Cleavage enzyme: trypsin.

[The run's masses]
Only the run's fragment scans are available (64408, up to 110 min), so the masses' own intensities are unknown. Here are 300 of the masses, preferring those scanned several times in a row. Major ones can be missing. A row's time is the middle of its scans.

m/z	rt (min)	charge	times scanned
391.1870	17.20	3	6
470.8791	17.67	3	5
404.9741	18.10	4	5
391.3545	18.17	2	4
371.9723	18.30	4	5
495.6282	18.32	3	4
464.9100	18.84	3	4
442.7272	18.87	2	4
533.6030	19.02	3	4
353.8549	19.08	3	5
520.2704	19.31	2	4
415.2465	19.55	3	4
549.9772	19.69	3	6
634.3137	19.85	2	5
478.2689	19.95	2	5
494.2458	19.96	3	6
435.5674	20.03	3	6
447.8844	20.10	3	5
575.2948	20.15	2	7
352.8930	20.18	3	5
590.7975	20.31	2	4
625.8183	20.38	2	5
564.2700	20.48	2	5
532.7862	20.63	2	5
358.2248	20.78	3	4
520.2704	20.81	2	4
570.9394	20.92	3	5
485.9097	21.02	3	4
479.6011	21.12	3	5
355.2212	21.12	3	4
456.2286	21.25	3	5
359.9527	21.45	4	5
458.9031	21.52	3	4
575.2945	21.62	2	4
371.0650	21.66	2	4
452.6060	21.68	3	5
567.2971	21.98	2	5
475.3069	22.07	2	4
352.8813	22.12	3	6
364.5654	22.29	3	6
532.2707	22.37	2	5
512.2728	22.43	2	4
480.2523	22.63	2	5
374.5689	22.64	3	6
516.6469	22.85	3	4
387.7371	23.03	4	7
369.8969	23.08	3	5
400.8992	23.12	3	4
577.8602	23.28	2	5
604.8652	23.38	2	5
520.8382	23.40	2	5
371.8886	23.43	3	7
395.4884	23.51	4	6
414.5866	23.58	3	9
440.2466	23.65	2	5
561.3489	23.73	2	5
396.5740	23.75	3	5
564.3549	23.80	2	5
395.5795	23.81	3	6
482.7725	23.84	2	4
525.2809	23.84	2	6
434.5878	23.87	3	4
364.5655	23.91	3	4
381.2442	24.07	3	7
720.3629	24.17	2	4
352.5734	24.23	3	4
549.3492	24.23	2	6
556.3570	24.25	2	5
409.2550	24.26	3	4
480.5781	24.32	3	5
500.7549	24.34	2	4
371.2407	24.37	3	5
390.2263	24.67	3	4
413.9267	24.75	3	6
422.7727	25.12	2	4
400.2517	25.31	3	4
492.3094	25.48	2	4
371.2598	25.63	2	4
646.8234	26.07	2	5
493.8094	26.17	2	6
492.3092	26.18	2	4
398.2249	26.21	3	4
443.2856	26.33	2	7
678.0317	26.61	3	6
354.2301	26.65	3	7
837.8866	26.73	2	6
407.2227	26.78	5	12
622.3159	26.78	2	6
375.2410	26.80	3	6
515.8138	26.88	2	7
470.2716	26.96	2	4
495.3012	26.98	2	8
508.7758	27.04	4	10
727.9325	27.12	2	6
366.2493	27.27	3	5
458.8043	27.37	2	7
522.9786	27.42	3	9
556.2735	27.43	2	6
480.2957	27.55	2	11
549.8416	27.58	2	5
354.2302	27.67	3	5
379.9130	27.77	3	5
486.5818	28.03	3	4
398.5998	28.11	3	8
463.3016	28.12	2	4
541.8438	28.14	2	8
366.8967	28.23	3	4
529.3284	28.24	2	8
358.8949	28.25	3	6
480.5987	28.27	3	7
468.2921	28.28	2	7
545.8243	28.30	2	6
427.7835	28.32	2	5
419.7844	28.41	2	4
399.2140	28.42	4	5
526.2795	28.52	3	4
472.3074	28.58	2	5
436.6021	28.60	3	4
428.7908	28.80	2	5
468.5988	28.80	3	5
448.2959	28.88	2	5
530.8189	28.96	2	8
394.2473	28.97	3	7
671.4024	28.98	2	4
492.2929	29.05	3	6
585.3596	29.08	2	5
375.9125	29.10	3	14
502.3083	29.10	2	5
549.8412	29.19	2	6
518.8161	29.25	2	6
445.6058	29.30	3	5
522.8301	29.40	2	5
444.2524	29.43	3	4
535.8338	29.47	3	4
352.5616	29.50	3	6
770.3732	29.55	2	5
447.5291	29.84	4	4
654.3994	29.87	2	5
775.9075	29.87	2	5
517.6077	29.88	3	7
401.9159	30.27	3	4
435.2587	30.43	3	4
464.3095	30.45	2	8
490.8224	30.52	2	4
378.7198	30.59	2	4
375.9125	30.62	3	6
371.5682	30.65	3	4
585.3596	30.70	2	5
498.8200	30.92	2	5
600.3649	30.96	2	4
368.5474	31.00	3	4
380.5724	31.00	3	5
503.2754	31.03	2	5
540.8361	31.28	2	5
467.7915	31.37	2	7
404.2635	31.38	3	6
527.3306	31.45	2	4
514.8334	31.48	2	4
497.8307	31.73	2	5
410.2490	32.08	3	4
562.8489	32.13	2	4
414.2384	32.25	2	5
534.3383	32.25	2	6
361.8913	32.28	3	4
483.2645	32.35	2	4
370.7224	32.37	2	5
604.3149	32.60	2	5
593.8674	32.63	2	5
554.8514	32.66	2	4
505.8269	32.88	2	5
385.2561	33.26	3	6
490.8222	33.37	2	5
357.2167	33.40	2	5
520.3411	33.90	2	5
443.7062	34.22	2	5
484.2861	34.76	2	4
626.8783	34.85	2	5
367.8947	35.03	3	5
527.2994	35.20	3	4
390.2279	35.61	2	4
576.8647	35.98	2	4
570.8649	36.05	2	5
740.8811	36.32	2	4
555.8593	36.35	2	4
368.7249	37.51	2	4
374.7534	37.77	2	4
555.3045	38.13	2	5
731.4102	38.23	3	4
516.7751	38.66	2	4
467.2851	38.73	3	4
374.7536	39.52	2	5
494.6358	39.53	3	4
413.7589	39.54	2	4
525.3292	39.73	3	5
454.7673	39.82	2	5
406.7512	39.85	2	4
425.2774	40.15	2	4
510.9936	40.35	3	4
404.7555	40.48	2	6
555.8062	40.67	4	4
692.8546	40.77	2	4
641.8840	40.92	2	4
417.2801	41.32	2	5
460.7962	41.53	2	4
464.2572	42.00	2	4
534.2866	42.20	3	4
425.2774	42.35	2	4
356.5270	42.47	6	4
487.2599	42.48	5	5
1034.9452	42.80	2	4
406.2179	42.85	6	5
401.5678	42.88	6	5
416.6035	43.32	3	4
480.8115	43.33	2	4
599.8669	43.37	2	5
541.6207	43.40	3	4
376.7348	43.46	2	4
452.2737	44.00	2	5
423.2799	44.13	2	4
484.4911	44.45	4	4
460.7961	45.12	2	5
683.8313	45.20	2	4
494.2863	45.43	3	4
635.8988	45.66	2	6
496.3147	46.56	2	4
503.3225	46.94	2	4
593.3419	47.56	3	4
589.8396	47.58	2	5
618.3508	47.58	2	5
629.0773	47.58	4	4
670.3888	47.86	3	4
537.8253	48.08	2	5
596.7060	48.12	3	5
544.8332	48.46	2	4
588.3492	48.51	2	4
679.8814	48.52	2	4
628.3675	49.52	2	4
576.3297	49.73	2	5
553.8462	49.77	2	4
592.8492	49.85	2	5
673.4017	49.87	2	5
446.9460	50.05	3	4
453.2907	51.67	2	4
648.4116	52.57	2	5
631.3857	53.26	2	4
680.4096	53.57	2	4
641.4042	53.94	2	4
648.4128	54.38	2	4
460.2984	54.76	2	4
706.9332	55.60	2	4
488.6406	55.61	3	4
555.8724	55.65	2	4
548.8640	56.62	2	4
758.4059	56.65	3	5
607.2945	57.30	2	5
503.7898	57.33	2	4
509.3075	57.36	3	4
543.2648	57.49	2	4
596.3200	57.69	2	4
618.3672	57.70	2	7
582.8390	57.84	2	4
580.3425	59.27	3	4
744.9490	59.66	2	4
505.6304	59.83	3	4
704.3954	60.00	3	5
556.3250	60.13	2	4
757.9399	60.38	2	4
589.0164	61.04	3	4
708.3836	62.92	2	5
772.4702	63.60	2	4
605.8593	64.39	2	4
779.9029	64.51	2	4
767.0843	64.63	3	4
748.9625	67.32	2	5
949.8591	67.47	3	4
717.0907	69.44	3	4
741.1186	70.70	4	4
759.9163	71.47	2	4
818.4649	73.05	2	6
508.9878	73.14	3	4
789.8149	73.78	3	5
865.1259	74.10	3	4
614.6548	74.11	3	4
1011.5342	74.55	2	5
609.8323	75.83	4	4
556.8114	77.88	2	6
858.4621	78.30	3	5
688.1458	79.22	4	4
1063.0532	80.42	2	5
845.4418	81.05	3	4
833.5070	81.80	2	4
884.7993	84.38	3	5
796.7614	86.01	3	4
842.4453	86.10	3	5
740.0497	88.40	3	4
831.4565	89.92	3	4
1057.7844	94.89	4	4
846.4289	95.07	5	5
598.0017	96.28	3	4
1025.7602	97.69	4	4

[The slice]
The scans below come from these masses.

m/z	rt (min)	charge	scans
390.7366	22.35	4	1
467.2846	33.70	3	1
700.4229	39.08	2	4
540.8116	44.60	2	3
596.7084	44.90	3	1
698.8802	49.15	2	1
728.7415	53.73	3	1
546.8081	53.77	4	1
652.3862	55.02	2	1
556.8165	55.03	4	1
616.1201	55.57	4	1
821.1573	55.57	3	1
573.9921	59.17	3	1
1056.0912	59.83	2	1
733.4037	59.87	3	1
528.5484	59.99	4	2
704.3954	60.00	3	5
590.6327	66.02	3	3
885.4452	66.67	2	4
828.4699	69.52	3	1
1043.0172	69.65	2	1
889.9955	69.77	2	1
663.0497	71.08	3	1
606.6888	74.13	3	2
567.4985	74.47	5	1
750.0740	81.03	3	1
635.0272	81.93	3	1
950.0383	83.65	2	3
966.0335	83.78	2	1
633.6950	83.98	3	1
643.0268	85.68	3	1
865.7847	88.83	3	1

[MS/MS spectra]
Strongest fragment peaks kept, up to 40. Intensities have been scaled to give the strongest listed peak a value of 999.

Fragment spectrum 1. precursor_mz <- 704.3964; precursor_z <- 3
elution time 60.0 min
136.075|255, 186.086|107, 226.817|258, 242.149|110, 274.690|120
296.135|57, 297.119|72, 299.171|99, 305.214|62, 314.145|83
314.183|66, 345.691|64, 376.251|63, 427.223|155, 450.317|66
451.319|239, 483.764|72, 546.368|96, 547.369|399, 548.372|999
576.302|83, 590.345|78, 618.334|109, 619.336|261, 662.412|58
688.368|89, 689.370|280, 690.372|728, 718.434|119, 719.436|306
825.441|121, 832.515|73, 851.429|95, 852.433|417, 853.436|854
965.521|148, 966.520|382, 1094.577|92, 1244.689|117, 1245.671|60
Peak labels:
ion	m/z
y1	451.319
y2	548.372
y2(2+)	274.690
y3	662.412
y4	719.436
y5	832.515
b1	376.251
b3	619.336
b4	690.372
b5	853.436
b6	966.520
b7	1094.577
a5	825.441
int QG	186.086
int LQ	242.149
int LQG	299.171
int QGQ	314.145
immonium Y	136.075
cleaved tag	305.214
Peptide candidates:
- (+304.21)-ANEAYLQGQLGNPK(+304.21), near certain

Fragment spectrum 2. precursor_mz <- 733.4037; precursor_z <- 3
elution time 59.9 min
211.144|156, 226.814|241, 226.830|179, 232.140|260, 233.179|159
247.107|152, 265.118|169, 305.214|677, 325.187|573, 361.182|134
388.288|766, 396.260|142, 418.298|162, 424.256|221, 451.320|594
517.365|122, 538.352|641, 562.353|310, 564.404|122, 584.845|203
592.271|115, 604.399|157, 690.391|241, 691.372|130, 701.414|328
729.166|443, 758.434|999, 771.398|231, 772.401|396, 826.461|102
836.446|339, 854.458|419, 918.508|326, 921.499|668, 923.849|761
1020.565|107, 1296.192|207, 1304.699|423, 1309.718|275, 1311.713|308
Peak labels:
ion	m/z
y1	451.320
y2	538.352
y3	701.414
y4	758.434
y5	921.499
y6	1020.565
y12(3+)	690.391
b4	854.458
b4-H2O	836.446
a2	265.118
a4	826.461
int PLN	325.187
int PLNV	424.256
cleaved tag	305.214
Peptide candidates:
- EYEK(+304.21)PLNVYGYSK(+304.21), near certain

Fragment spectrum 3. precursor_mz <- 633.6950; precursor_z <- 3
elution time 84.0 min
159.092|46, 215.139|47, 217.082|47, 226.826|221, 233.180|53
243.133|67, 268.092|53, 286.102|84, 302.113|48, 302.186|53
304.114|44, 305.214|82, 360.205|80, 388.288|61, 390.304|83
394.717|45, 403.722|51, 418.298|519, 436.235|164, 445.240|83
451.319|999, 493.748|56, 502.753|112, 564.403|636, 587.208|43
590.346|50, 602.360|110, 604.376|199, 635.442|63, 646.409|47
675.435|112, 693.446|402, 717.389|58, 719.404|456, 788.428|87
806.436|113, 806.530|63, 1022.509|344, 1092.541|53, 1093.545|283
Peak labels:
ion	m/z
y1	451.319
y2	564.403
y3	693.446
y4	806.530
b1	418.298
b2	604.376
b3	719.404
b4	806.436
b6	1022.509
b7	1093.545
y3-H2O	675.435
b4-H2O	788.428
a1	390.304
int LE-CO	215.139
int TD	217.082
int LE	243.133
int DST-H2O	286.102
int WD	302.113
int DST	304.114
immonium W	159.092
cleaved tag	305.214
Peptide candidates:
- (+304.21)-IWDSTDALELK(+304.21), near certain

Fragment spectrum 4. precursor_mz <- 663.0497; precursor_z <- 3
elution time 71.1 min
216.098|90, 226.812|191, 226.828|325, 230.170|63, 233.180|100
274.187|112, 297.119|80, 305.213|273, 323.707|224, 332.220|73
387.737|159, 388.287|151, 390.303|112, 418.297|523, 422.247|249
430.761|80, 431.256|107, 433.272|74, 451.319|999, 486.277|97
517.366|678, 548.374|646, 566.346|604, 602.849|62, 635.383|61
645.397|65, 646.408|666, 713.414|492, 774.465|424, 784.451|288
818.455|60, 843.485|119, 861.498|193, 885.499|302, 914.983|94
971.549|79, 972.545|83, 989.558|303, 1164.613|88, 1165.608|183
Peak labels:
ion	m/z
y1	451.319
y2	566.346
y3	713.414
y4	784.451
y5	885.499
b1	418.297
b2	517.366
b3	646.408
b4	774.465
b5	861.498
b6	989.558
b5-H2O	843.485
b6-H2O	971.549
a1	390.303
int QS	216.098
cleaved tag	305.213
b6-H2O iso1	972.545
Peptide candidates:
- (+304.21)-IVEQSQITAFDK(+304.21), near certain

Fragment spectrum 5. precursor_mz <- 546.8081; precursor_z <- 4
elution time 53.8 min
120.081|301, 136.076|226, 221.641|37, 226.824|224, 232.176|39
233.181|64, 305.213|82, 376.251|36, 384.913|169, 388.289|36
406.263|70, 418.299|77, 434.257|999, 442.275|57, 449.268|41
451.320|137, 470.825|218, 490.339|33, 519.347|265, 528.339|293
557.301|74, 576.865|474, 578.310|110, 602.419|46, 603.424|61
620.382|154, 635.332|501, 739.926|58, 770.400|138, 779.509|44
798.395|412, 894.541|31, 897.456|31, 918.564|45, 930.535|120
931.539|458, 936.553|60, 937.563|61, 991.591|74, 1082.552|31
Peak labels:
ion	m/z
y1	451.320
y3(2+)	470.825
y4(2+)	528.339
y5(2+)	576.865
y5(3+)	384.913
y6(2+)	620.382
b2	449.268
b3	578.310
b4	635.332
b5	798.395
a5	770.400
immonium F	120.081
immonium Y	136.076
cleaved tag	305.213
Peptide candidates:
- (+304.21)-SGEGYFSPDGK(+304.21)K(+304.21), near certain

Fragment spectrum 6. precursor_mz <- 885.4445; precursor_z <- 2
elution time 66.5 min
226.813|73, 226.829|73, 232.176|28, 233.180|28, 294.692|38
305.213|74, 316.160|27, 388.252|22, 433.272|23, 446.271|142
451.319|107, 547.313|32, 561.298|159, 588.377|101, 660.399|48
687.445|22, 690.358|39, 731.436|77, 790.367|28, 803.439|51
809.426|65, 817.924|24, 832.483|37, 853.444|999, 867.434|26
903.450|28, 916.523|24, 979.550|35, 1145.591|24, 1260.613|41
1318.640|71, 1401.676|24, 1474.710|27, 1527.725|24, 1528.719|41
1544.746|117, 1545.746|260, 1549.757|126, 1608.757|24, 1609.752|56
Peak labels:
ion	m/z
y4	446.271
y5	561.298
y7	790.367
y8	903.450
y12	1318.640
b5	867.434
y3-NH3	316.160
b4-CH4SO	690.358
b5-CH4SO	803.439
b6-CH4SO	916.523
b8-CH4SO	1145.591
b9-CH4SO	1260.613
p-CH4SO(2+)	853.444
cleaved tag	305.213
Peptide candidates:
- (+304.21)-M(+15.99)GMNIINDDITGR, very likely

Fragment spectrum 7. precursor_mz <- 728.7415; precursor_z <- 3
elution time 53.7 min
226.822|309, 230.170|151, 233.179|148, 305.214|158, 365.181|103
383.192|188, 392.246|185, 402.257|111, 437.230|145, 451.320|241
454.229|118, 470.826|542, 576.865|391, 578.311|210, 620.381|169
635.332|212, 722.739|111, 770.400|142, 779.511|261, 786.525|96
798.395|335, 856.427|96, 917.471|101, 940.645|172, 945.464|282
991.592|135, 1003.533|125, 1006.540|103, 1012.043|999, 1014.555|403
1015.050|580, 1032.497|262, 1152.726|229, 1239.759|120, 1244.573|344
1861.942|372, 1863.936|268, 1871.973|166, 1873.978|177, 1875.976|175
The same neutral mass as scan 5, at another charge and at about the same time. Recurring here: that scan's b3, b4, b5, y1, y3(2+), y5(2+) and y6(2+).
Peak labels:
ion	m/z
y1	451.320
y3	940.645
y3(2+)	470.826
y5	1152.726
y5(2+)	576.865
y6	1239.759
y6(2+)	620.381
b1	392.246
b3	578.311
b4	635.332
b5	798.395
b6	945.464
b7	1032.497
b9	1244.573
a5	770.400
a6	917.471
p-H2O(3+)	722.739
cleaved tag	305.214
Peptide candidates:
- (+304.21)-SGEGYFSPDGK(+304.21)K(+304.21), near certain

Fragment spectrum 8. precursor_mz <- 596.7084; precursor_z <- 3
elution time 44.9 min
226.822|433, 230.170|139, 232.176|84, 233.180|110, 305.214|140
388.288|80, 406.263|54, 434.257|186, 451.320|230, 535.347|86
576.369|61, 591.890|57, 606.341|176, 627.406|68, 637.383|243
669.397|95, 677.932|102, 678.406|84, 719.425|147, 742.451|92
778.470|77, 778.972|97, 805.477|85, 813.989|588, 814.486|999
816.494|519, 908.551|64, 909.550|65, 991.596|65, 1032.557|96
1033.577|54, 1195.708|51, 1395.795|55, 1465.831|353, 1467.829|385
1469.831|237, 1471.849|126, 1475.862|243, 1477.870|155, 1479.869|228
Peak labels:
ion	m/z
y1	451.320
y3	637.383
y4(2+)	535.347
y5(2+)	591.890
y6(2+)	627.406
y7(2+)	677.932
b1	434.257
b3	606.341
b4	719.425
b5(2+)	576.369
b7(2+)	669.397
a1	406.263
cleaved tag	305.214
Peptide candidates:
- (+304.21)-ETAIK(+304.21)GEK(+304.21), near certain

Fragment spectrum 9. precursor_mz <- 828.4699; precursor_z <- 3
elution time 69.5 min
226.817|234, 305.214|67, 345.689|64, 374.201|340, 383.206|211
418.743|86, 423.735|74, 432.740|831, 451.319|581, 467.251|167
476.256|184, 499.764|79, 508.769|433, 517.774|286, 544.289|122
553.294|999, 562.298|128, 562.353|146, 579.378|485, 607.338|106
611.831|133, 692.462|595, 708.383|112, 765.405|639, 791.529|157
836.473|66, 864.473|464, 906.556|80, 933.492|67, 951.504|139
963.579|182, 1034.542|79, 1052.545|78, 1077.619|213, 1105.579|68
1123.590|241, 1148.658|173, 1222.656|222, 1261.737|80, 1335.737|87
Peak labels:
ion	m/z
y1	451.319
y2	579.378
y3	692.462
y4	791.529
y5	906.556
y6	963.579
y7	1077.619
y8	1148.658
y9	1261.737
b3	607.338
b4	708.383
b5	765.405
b6	864.473
b7	951.504
b8	1052.545
b9	1123.590
b10	1222.656
b11	1335.737
y2-NH3	562.353
b7-H2O	933.492
b8-H2O	1034.542
b9-H2O	1105.579
a6	836.473
cleaved tag	305.214
Peptide candidates:
- (+304.21)-STNTGVSTAVLANGDVLQK(+304.21), near certain

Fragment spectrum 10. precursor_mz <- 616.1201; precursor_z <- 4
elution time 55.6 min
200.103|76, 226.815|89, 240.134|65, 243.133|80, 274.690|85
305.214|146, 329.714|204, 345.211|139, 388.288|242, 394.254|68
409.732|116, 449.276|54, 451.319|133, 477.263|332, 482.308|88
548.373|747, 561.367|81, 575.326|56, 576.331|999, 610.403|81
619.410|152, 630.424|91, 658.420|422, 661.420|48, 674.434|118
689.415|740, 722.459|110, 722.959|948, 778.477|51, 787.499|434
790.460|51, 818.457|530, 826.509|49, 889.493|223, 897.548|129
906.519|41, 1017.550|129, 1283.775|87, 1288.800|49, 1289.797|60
Peak labels:
ion	m/z
y1	451.319
y2	548.373
y2(2+)	274.690
y3	619.410
y5	787.499
y5(2+)	394.254
y6(2+)	610.403
y8(2+)	674.434
y9(2+)	722.959
y9(3+)	482.308
b2	477.263
b3	576.331
b4	689.415
b5	818.457
b6	889.493
b7	1017.550
y10-NH3(2+)	778.477
a4	661.420
a5	790.460
int AQ	200.103
int PAA	240.134
int LE	243.133
int GAK(+304.21)	561.367
int PGAK(+304.21)	658.420
int PGAK(+304.21)PA	826.509
cleaved tag	305.214
Peptide candidates:
- (+304.21)-GDVLEAQPGAK(+304.21)PAAPK(+304.21), near certain

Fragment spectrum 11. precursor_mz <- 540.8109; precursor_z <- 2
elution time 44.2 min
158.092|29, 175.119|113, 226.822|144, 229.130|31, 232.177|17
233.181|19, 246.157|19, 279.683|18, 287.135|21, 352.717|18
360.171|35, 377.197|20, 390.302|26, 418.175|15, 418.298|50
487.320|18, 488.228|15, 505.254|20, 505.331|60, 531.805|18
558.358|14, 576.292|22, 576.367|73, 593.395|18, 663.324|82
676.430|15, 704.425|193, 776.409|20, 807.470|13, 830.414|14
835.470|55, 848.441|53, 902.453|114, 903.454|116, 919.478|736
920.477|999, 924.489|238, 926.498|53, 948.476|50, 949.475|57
Peak labels:
ion	m/z
y1	175.119
y2	246.157
y3	377.197
y4	505.254
y5	576.292
y6	663.324
b1	418.298
b2	505.331
b3	576.367
b4	704.425
b5	835.470
y1-NH3	158.092
y2-NH3	229.130
y3-NH3	360.171
y4-NH3	488.228
b2-H2O	487.320
b3-H2O	558.358
a1	390.302
a4	676.430
a5	807.470
p-H2O(2+)	531.805
int SAQ	287.135
int SAQM	418.175
Peptide candidates:
- (+304.21)-LSAQMAR, near certain

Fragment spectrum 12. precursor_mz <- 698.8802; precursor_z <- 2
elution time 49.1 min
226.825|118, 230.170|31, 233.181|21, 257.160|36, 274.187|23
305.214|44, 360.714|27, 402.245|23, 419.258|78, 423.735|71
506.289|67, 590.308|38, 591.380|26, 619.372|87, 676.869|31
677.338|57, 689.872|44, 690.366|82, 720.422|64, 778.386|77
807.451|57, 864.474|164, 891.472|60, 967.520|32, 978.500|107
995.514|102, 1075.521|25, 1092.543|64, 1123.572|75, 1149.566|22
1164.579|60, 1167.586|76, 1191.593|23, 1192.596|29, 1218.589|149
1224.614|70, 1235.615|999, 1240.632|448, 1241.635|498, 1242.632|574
Peak labels:
ion	m/z
y2	274.187
y3	402.245
y5	590.308
y6	677.338
y7	778.386
y8	891.472
y9	978.500
b1	419.258
b2	506.289
b3	619.372
b4	720.422
b5	807.451
b6	864.474
b7	995.514
b8	1123.572
y2-NH3	257.160
a3	591.380
a7	967.520
p-H2O(2+)	689.872
p-NH3(2+)	690.366
cleaved tag	305.214
Peptide candidates:
- (+304.21)-NSLTSGMQVR, near certain

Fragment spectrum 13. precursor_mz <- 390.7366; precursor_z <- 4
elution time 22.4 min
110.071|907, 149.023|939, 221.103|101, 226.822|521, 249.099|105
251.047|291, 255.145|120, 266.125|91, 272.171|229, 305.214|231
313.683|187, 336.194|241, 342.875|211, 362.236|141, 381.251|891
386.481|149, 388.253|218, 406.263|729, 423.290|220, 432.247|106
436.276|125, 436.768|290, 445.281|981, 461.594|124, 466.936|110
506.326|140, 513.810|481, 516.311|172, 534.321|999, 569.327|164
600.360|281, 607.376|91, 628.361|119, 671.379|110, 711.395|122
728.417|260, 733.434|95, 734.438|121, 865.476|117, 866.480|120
Peak labels:
ion	m/z
y2	272.171
y4(2+)	381.251
y5(2+)	445.281
y6(2+)	513.810
y6(3+)	342.875
b1	406.263
b2	534.321
b3	671.379
b3(2+)	336.194
y2-NH3	255.145
y5-NH3(2+)	436.768
y7-NH3(2+)	569.327
b2-H2O	516.311
a2	506.326
p-NH3(4+)	386.481
int QH	266.125
immonium H	110.071
cleaved tag	305.214
Peptide candidates:
- (+304.21)-TQHQGK(+304.21)PR, near certain

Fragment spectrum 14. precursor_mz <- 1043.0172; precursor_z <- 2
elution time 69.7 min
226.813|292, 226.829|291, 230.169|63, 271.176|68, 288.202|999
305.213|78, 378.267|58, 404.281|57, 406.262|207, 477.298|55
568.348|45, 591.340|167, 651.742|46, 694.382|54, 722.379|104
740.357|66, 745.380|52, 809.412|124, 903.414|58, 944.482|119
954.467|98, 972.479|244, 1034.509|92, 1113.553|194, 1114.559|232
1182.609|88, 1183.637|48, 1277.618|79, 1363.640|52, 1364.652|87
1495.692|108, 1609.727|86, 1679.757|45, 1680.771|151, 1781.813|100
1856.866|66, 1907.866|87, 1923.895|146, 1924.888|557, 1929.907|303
Peak labels:
ion	m/z
y2	288.202
y6	740.357
y7	903.414
y9	1113.553
y11	1363.640
y14	1679.757
b1	406.262
b2	477.298
b3	591.340
b4	722.379
b5	809.412
b6	972.479
b8	1182.609
y2-NH3	271.176
b6-H2O	954.467
a1	378.267
a4	694.382
a6	944.482
p-NH3(2+)	1034.509
cleaved tag	305.213
y9 iso1	1114.559
Peptide candidates:
- (+304.21)-TANMSYPIYSSYDIR, near certain

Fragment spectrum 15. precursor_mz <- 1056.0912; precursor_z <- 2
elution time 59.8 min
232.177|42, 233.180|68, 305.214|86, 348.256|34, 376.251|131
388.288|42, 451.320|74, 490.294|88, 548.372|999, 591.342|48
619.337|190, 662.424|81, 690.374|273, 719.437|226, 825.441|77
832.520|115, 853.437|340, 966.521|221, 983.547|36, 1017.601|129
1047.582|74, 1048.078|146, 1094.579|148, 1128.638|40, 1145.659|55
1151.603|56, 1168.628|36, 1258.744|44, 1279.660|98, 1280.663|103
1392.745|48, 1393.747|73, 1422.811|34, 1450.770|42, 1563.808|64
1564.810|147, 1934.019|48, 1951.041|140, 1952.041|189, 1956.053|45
Same neutral mass as scan 1, at another charge and at about the same time. The peaks in common include that scan's b4, b5, b6, b7, y1, y2, y4 and y5.
Peak labels:
ion	m/z
y1	451.320
y2	548.372
y4	719.437
y5	832.520
y7	1017.601
y8	1145.659
y9	1258.744
b1	376.251
b2	490.294
b3	619.337
b4	690.374
b5	853.437
b6	966.521
b7	1094.579
b8	1151.603
b9	1279.660
b10	1392.745
b12	1563.808
y8-NH3	1128.638
a1	348.256
a3	591.342
a5	825.441
p-NH3(2+)	1047.582
cleaved tag	305.214
p-NH3(2+) iso1	1048.078
b9 iso1	1280.663
b10 iso1	1393.747
Peptide candidates:
- (+304.21)-ANEAYLQGQLGNPK(+304.21), near certain

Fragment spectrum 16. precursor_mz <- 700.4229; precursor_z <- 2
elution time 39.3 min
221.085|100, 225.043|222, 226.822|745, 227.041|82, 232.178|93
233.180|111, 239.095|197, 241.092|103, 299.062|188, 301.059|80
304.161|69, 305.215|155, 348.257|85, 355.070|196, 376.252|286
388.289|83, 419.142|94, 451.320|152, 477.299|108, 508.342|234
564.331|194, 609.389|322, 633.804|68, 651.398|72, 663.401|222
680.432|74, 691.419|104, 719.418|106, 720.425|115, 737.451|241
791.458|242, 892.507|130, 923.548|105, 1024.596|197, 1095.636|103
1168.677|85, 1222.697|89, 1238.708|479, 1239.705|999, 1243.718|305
Peak labels:
ion	m/z
y1	451.320
y2	508.342
y3	609.389
y4	737.451
y6	923.548
y7	1024.596
b1	376.252
b2	477.299
b3	564.331
b4	663.401
b5	791.458
b6	892.507
y4-NH3	720.425
a1	348.257
p-H2O(2+)	691.419
cleaved tag	305.215
Peptide candidates:
- (+304.21)-ATSVQTGK(+304.21), near certain

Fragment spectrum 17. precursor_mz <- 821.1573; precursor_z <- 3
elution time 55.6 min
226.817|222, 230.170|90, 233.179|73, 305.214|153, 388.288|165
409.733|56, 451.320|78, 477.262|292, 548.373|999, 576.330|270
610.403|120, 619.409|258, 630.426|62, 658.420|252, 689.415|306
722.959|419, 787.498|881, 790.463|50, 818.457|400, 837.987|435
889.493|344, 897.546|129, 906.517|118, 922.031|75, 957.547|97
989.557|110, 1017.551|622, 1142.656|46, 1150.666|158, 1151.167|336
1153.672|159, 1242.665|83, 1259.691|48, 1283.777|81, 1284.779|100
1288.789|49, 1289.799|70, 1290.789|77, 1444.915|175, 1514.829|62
The same neutral mass as scan 10, in a different charge state and at about the same time. The peaks in common include that scan's b6, b7, y1, y2, y3, y5, y6(2+) and y9(2+).
Peak labels:
ion	m/z
y1	451.320
y2	548.373
y3	619.409
y5	787.498
y6(2+)	610.403
y9	1444.915
y9(2+)	722.959
b2	477.262
b3	576.330
b4	689.415
b5	818.457
b6	889.493
b7	1017.551
b10	1242.665
b11(2+)	837.987
b13(2+)	922.031
b14(2+)	957.547
a5	790.463
a7	989.557
int PGAK(+304.21)	658.420
cleaved tag	305.214
Peptide candidates:
- (+304.21)-GDVLEAQPGAK(+304.21)PAAPK(+304.21), near certain

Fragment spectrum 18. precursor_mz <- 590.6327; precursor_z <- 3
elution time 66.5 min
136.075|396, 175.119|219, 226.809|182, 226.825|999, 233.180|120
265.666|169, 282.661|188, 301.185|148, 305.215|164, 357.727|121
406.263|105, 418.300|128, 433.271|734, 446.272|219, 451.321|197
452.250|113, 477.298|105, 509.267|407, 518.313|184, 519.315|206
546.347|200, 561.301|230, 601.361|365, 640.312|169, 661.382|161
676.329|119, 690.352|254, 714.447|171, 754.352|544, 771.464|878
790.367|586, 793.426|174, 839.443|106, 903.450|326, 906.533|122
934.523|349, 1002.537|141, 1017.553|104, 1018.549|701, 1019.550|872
Same neutral mass as scan 6, in a different charge state and at about the same time. Shared peaks include scan 6's y4, y5, y7 and y8.
Peak labels:
ion	m/z
y1	175.119
y4	446.272
y5	561.301
y6	676.329
y7	790.367
y8	903.450
b1	452.250
b2	509.267
b3	640.312
b4	754.352
b4-CH4SO	690.352
cleaved tag	305.215
Peptide candidates:
- (+304.21)-M(+15.99)GMNIINDDITGR, near certain

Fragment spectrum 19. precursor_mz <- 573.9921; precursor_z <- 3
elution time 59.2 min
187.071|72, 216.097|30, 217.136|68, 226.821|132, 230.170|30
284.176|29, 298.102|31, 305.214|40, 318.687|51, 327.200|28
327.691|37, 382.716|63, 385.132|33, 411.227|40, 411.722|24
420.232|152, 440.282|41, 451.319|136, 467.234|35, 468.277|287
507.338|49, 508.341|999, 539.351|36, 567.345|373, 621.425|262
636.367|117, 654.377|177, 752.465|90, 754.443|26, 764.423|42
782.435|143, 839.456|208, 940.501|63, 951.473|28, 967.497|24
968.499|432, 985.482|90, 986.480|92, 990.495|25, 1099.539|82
Peak labels:
ion	m/z
y1	451.319
y2	508.341
y3	621.425
y4	752.465
b1	468.277
b2	567.345
b3	654.377
b4	782.435
b5	839.456
b6	968.499
b7	1099.539
b3-H2O	636.367
b4-H2O	764.423
b6-NH3	951.473
a1	440.282
a2	539.351
a4	754.443
a6	940.501
int GE	187.071
int SQ	216.097
cleaved tag	305.214
Peptide candidates:
- (+304.21)-YVSQGEMIGK(+304.21), near certain

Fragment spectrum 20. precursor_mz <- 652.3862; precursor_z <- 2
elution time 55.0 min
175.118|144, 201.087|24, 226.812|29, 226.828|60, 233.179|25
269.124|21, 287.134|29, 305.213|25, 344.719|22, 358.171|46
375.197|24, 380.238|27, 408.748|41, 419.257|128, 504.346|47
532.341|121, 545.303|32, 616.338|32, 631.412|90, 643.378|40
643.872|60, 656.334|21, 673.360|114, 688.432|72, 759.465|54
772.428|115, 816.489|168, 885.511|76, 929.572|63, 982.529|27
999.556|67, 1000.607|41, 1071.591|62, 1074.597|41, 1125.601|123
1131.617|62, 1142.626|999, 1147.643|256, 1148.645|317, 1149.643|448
Peak labels:
ion	m/z
y1	175.118
y3	375.197
y5	545.303
y6	616.338
y7	673.360
y8	772.428
y9	885.511
b1	419.257
b2	532.341
b3	631.412
b4	688.432
b5	759.465
b6	816.489
b7	929.572
b8	1000.607
y2-NH3	287.134
y3-NH3	358.171
y7-NH3	656.334
a2	504.346
p-H2O(2+)	643.378
p-NH3(2+)	643.872
cleaved tag	305.213
Peptide candidates:
- (+304.21)-NIVGAGLAER, near certain

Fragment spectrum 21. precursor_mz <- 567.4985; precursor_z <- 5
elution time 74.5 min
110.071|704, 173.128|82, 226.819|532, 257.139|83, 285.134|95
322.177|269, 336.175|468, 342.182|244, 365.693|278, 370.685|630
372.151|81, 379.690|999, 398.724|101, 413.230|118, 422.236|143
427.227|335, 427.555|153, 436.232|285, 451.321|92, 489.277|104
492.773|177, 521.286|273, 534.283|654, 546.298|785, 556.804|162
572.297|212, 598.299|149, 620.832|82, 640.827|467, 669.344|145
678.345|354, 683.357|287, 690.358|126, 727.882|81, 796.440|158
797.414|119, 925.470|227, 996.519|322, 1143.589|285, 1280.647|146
Peak labels:
ion	m/z
y4	489.277
y5	546.298
y6	683.357
y6(2+)	342.182
y7	796.440
y7(2+)	398.724
y9	996.519
y10	1143.589
y10(2+)	572.297
y11	1280.647
y11(2+)	640.827
y11(3+)	427.555
y12(2+)	690.358
y14(2+)	797.414
b3	534.283
b4(2+)	336.175
b5(2+)	379.690
b6(2+)	436.232
b7(2+)	492.773
b8(2+)	521.286
b9(2+)	556.804
b10(2+)	620.832
b11(2+)	678.345
b12(2+)	727.882
b5-H2O(2+)	370.685
b6-H2O(2+)	427.227
b11-H2O(2+)	669.344
int HF-CO	257.139
int HF	285.134
int GAQD	372.151
immonium H	110.071
Peptide candidates:
- (+304.21)-GGDHSILGAQDVVHFAELHGLNSR, near certain

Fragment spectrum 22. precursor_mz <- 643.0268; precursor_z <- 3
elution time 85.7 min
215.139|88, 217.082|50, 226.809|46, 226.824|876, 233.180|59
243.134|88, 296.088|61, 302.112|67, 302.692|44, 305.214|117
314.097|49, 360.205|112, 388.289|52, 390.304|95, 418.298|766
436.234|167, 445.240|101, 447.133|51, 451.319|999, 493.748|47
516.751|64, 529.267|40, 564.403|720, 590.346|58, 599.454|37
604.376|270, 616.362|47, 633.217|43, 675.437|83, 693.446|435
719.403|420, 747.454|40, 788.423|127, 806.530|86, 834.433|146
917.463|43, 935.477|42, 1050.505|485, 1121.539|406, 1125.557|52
Compared with scan 3, this peptide measures about 28.00 Da heavier. Shared peaks include scan 3's b1, b2, b3, y1, y2, y3 and y4. Shifted by that mass: that scan's b4 to 834.433, b6 to 1050.505, b7 to 1121.539.
Peak labels:
ion	m/z
y1	451.319
y2	564.403
y3	693.446
y4	806.530
b1	418.298
b2	604.376
b3	719.403
b4	834.433
b5	935.477
b6	1050.505
b7	1121.539
y3-H2O	675.437
b5-H2O	917.463
a1	390.304
int LE-CO	215.139
int S(+27.99)T	217.082
int LE	243.134
int WD	302.112
int DS(+27.99)TD	447.133
cleaved tag	305.214
Peptide candidates:
- (+304.21)-IWDS(+27.99)TDALELK(+304.21), likely
- (+304.21)-IWDST(+27.99)DALELK(+304.21), long shot

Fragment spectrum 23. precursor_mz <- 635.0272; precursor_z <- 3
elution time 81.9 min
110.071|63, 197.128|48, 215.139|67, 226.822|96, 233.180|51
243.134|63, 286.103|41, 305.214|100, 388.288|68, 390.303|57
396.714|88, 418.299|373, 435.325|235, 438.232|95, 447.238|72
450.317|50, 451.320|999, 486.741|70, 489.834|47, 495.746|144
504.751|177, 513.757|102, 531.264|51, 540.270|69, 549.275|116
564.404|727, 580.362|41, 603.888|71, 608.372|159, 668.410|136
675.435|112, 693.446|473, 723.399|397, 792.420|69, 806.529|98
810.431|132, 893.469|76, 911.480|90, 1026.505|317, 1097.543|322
Against scan 3, this peptide measures about 4.00 Da heavier. The peaks in common include scan 3's b1, y1, y2, y3 and y4. Shifted by that mass: scan 3's b2 to 608.372, b3 to 723.399, b4 to 810.431, b6 to 1026.505, b7 to 1097.543.
Peak labels:
ion	m/z
y1	451.320
y2	564.404
y3	693.446
y4	806.529
b1	418.299
b2	608.372
b3	723.399
b4	810.431
b5	911.480
b6	1026.505
b7	1097.543
y3-H2O	675.435
b4-H2O	792.420
b5-H2O	893.469
a1	390.303
int LE-CO	215.139
int LE	243.134
cleaved tag	305.214
Peptide candidates:
- (+304.21)-IW(+3.99)DSTDALELK(+304.21), very likely

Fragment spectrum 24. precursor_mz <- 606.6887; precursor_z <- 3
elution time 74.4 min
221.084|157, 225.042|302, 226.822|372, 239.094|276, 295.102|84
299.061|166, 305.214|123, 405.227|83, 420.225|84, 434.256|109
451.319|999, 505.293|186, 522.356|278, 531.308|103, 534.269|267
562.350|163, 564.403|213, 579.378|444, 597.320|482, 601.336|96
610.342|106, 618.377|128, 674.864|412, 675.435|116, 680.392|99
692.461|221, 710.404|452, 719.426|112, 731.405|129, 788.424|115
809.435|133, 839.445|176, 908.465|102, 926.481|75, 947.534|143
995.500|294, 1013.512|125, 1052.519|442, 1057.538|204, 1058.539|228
Peak labels:
ion	m/z
y1	451.319
y2	579.378
y3	692.461
b1	434.256
b2	597.320
b3	710.404
b4	839.445
b5	926.481
b6	1013.512
y2-NH3	562.350
y3-NH3	675.435
b5-H2O	908.465
b6-H2O	995.500
cleaved tag	305.214
Peptide candidates:
- (+304.21)-EYLESSLLQK(+304.21), near certain

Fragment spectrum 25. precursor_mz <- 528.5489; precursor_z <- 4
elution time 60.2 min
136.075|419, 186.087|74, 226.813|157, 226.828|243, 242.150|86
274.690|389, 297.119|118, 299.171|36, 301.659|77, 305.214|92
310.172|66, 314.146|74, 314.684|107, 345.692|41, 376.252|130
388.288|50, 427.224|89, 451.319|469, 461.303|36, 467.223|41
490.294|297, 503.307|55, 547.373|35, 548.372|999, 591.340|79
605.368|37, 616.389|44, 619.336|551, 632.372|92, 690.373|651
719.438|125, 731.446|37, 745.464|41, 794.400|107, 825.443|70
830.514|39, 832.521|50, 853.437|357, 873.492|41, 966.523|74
Same neutral mass as scan 1, at another charge and at about the same time. Recurring here: that scan's b4, b5, b6, y1, y2, y2(2+), y4 and y5.
Peak labels:
ion	m/z
y1	451.319
y2	548.372
y2(2+)	274.690
y4	719.438
y5	832.521
b1	376.252
b2	490.294
b3	619.336
b4	690.373
b5	853.437
b6	966.523
a3	591.340
a5	825.443
int QG	186.087
int LQ	242.150
int LQG	299.171
int QGQ	314.146
immonium Y	136.075
cleaved tag	305.214
Peptide candidates:
- (+304.21)-ANEAYLQGQLGNPK(+304.21), near certain

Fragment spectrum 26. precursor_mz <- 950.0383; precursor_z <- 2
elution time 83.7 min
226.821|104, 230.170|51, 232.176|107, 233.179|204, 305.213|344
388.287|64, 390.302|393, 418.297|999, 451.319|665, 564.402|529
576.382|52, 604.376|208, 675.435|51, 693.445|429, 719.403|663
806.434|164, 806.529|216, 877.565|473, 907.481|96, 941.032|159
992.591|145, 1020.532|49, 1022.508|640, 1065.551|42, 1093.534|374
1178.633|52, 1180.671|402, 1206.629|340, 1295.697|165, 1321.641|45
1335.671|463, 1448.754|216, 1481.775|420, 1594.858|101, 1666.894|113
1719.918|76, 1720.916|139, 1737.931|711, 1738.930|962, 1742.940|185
The same neutral mass as scan 3, at another charge and at about the same time. Shared peaks include that scan's b2, b3, b4, b6, y1, y2, y3 and y4.
Peak labels:
ion	m/z
y1	451.319
y2	564.402
y3	693.445
y4	806.529
y5	877.565
y6	992.591
y8	1180.671
y9	1295.697
y10	1481.775
b1	418.297
b2	604.376
b3	719.403
b4	806.434
b5	907.481
b6	1022.508
b8	1206.629
b9	1335.671
b10	1448.754
y3-H2O	675.435
a1	390.302
a2	576.382
a8	1178.633
p-H2O(2+)	941.032
cleaved tag	305.213
Peptide candidates:
- (+304.21)-IWDSTDALELK(+304.21), near certain

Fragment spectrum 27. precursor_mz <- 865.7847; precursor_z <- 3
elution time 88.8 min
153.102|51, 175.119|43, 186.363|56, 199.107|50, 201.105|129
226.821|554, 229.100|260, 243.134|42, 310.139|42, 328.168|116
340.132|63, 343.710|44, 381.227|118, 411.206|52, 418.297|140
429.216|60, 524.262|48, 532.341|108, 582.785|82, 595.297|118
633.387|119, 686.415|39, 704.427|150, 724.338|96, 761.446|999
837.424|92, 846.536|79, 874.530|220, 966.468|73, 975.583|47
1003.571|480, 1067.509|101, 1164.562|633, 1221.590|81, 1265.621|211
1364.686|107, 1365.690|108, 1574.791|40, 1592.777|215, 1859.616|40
Peak labels:
ion	m/z
y1	175.119
y3	524.262
y4	595.297
y5	724.338
y6	837.424
y7	966.468
y8	1067.509
y9	1164.562
y9(2+)	582.785
y10	1265.621
y11	1364.686
y13	1592.777
b1	418.297
b2	532.341
b3	633.387
b4	704.427
b5	761.446
b6	874.530
b7	1003.571
b4-H2O	686.415
a6	846.536
a7	975.583
int TP	199.107
int PM-CO	201.105
int PM	229.100
int IE	243.134
int PMV	328.168
int PMVT	429.216
y11 iso1	1365.690
Peptide candidates:
- (+304.21)-INTAGIEPMVTPTEIEAYWR, near certain

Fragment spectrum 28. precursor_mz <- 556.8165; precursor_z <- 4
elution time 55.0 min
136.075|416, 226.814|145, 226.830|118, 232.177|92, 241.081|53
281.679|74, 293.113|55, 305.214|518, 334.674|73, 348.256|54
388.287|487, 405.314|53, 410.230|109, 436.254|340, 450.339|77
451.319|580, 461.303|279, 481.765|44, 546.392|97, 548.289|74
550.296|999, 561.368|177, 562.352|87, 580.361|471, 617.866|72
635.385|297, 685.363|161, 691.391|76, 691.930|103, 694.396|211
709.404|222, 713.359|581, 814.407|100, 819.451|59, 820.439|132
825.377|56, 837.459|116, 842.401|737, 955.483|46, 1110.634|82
Peak labels:
ion	m/z
y1	451.319
y2	580.361
y3	709.404
y4	837.459
y5(2+)	635.385
y6(2+)	691.930
b1	436.254
b2	550.296
b3	713.359
b4	842.401
b5	955.483
b6(2+)	694.396
y2-H2O	562.352
y2-H2O(2+)	281.679
y3-H2O	691.391
y4-H2O	819.451
y4-NH3	820.439
y4-H2O(2+)	410.230
b4-NH3	825.377
a3	685.363
a4	814.407
int YE	293.113
int IK(+304.21)	546.392
int K(+304.21)Q	561.368
immonium Y	136.075
cleaved tag	305.214
Peptide candidates:
- (+304.21)-MNYEIK(+304.21)QEEK(+304.21), near certain

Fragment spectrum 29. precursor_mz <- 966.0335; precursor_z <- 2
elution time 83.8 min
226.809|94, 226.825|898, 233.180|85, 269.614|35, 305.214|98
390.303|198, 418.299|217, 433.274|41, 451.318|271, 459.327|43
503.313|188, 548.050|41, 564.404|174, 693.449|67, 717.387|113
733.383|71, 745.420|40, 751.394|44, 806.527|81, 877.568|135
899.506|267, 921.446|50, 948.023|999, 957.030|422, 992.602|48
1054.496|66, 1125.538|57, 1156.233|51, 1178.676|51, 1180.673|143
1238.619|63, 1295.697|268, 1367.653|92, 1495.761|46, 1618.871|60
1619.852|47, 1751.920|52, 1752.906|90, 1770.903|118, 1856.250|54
Against scan 3, this peptide measures about 31.99 Da heavier. Recurring here: that scan's b1, y1, y2, y3 and y4. Moved by the same mass: that scan's b3 to 751.394, b6 to 1054.496, b7 to 1125.538.
Peak labels:
ion	m/z
y1	451.318
y2	564.404
y3	693.449
y4	806.527
y5	877.568
y6	992.602
y8	1180.673
y9	1295.697
b1	418.299
b3	751.394
b6	1054.496
b7	1125.538
b8	1238.619
b9	1367.653
y10-H2O	1495.761
b3-H2O	733.383
a1	390.303
p-H2O(2+)	957.030
cleaved tag	305.214
Peptide candidates:
- (+304.21)-IW(+31.99)DSTDALELK(+304.21), very likely

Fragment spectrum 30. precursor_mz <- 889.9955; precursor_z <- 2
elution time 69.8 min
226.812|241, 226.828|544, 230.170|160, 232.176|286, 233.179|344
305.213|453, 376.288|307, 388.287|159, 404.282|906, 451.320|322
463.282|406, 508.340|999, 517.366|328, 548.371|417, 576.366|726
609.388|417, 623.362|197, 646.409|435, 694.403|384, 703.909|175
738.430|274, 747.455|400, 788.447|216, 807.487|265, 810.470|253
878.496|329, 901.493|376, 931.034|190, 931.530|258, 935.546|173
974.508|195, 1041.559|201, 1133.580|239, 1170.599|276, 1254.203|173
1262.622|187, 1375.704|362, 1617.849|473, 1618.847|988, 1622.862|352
Peak labels:
ion	m/z
y1	451.320
y2	508.340
y3	609.388
y4	738.430
y5	901.493
y7	1133.580
y8	1262.622
y9	1375.704
b1	404.282
b2	517.366
b3	646.409
b4	747.455
b5	878.496
b6	1041.559
b7	1170.599
a1	376.288
cleaved tag	305.213
Peptide candidates:
- (+304.21)-VIETMYETGK(+304.21), near certain
Likely also present: (+304.21)-TGIPDADK(+304.21)VNIQIADGK(+304.21), 3+, precursor 889.85. Ions: b2 463.282, b3 576.366, y3 623.362, y4 694.403, b5 788.447, y5 807.487, y6 935.546, b7 974.508

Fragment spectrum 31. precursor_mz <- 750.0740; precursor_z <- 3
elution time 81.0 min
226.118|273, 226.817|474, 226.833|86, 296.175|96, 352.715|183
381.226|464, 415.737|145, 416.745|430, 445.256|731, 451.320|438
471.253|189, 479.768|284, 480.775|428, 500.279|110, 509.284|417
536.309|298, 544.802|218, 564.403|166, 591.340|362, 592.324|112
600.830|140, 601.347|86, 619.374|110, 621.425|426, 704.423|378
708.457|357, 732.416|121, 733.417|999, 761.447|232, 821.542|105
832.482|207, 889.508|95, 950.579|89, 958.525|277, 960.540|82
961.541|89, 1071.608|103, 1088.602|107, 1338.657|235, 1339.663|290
Peak labels:
ion	m/z
b3	591.340
b4	704.423
b5	761.447
b6	832.482
b7	889.508
b8	960.540
b10	1088.602
b8 iso1	961.541
Peptide candidates:
- (+304.21)-NTAIGAGAGALGGAVLTDGSTLG, very likely

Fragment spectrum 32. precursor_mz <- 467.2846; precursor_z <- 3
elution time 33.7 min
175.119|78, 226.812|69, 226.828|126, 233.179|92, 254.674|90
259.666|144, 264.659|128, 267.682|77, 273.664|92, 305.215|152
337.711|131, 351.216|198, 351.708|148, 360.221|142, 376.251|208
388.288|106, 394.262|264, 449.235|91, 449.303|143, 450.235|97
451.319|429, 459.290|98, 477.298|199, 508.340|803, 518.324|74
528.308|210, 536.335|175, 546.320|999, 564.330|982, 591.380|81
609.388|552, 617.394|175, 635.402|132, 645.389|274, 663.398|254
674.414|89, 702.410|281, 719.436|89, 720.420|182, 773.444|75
The same neutral mass as scan 16, in a different charge state, but 6 min earlier. Recurring here: scan 16's b1, b2, b3, b4, y1, y2 and y3.
Peak labels:
ion	m/z
y1	451.319
y2	508.340
y2(2+)	254.674
y3	609.388
b1	376.251
b2	477.298
b3	564.330
b4	663.398
y3-H2O	591.380
y4-H2O	719.436
y4-NH3	720.420
y4-H2O(2+)	360.221
b2-H2O	459.290
b3-H2O	546.320
b4-H2O	645.389
b5-H2O	773.444
a2	449.303
a3	536.335
a4	635.402
cleaved tag	305.215
Peptide candidates:
- (+304.21)-ATSVQTGK(+304.21), near certain

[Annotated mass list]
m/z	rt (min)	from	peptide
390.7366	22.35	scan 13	(+304.21)-TQHQGK(+304.21)PR
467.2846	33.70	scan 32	(+304.21)-ATSVQTGK(+304.21)
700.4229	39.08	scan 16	(+304.21)-ATSVQTGK(+304.21)
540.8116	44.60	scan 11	(+304.21)-LSAQMAR
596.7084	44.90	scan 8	(+304.21)-ETAIK(+304.21)GEK(+304.21)
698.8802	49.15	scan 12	(+304.21)-NSLTSGMQVR
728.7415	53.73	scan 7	(+304.21)-SGEGYFSPDGK(+304.21)K(+304.21)
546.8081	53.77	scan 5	(+304.21)-SGEGYFSPDGK(+304.21)K(+304.21)
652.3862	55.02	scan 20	(+304.21)-NIVGAGLAER
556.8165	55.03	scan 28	(+304.21)-MNYEIK(+304.21)QEEK(+304.21)
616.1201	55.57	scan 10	(+304.21)-GDVLEAQPGAK(+304.21)PAAPK(+304.21)
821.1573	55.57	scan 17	(+304.21)-GDVLEAQPGAK(+304.21)PAAPK(+304.21)
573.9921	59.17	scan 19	(+304.21)-YVSQGEMIGK(+304.21)
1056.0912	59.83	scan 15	(+304.21)-ANEAYLQGQLGNPK(+304.21)
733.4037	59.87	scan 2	EYEK(+304.21)PLNVYGYSK(+304.21)
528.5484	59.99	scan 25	(+304.21)-ANEAYLQGQLGNPK(+304.21)
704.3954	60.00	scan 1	(+304.21)-ANEAYLQGQLGNPK(+304.21)
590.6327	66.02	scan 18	(+304.21)-M(+15.99)GMNIINDDITGR
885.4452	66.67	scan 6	(+304.21)-M(+15.99)GMNIINDDITGR
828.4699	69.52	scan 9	(+304.21)-STNTGVSTAVLANGDVLQK(+304.21)
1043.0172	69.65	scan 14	(+304.21)-TANMSYPIYSSYDIR
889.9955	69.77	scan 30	(+304.21)-VIETMYETGK(+304.21)
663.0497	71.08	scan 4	(+304.21)-IVEQSQITAFDK(+304.21)
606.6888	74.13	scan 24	(+304.21)-EYLESSLLQK(+304.21)
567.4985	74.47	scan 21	(+304.21)-GGDHSILGAQDVVHFAELHGLNSR
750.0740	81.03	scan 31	(+304.21)-NTAIGAGAGALGGAVLTDGSTLG
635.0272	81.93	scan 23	(+304.21)-IW(+3.99)DSTDALELK(+304.21)
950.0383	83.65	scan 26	(+304.21)-IWDSTDALELK(+304.21)
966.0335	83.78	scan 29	(+304.21)-IW(+31.99)DSTDALELK(+304.21)
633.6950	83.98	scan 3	(+304.21)-IWDSTDALELK(+304.21)
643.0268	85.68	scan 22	(+304.21)-IWDS(+27.99)TDALELK(+304.21) (site uncertain)
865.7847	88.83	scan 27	(+304.21)-INTAGIEPMVTPTEIEAYWR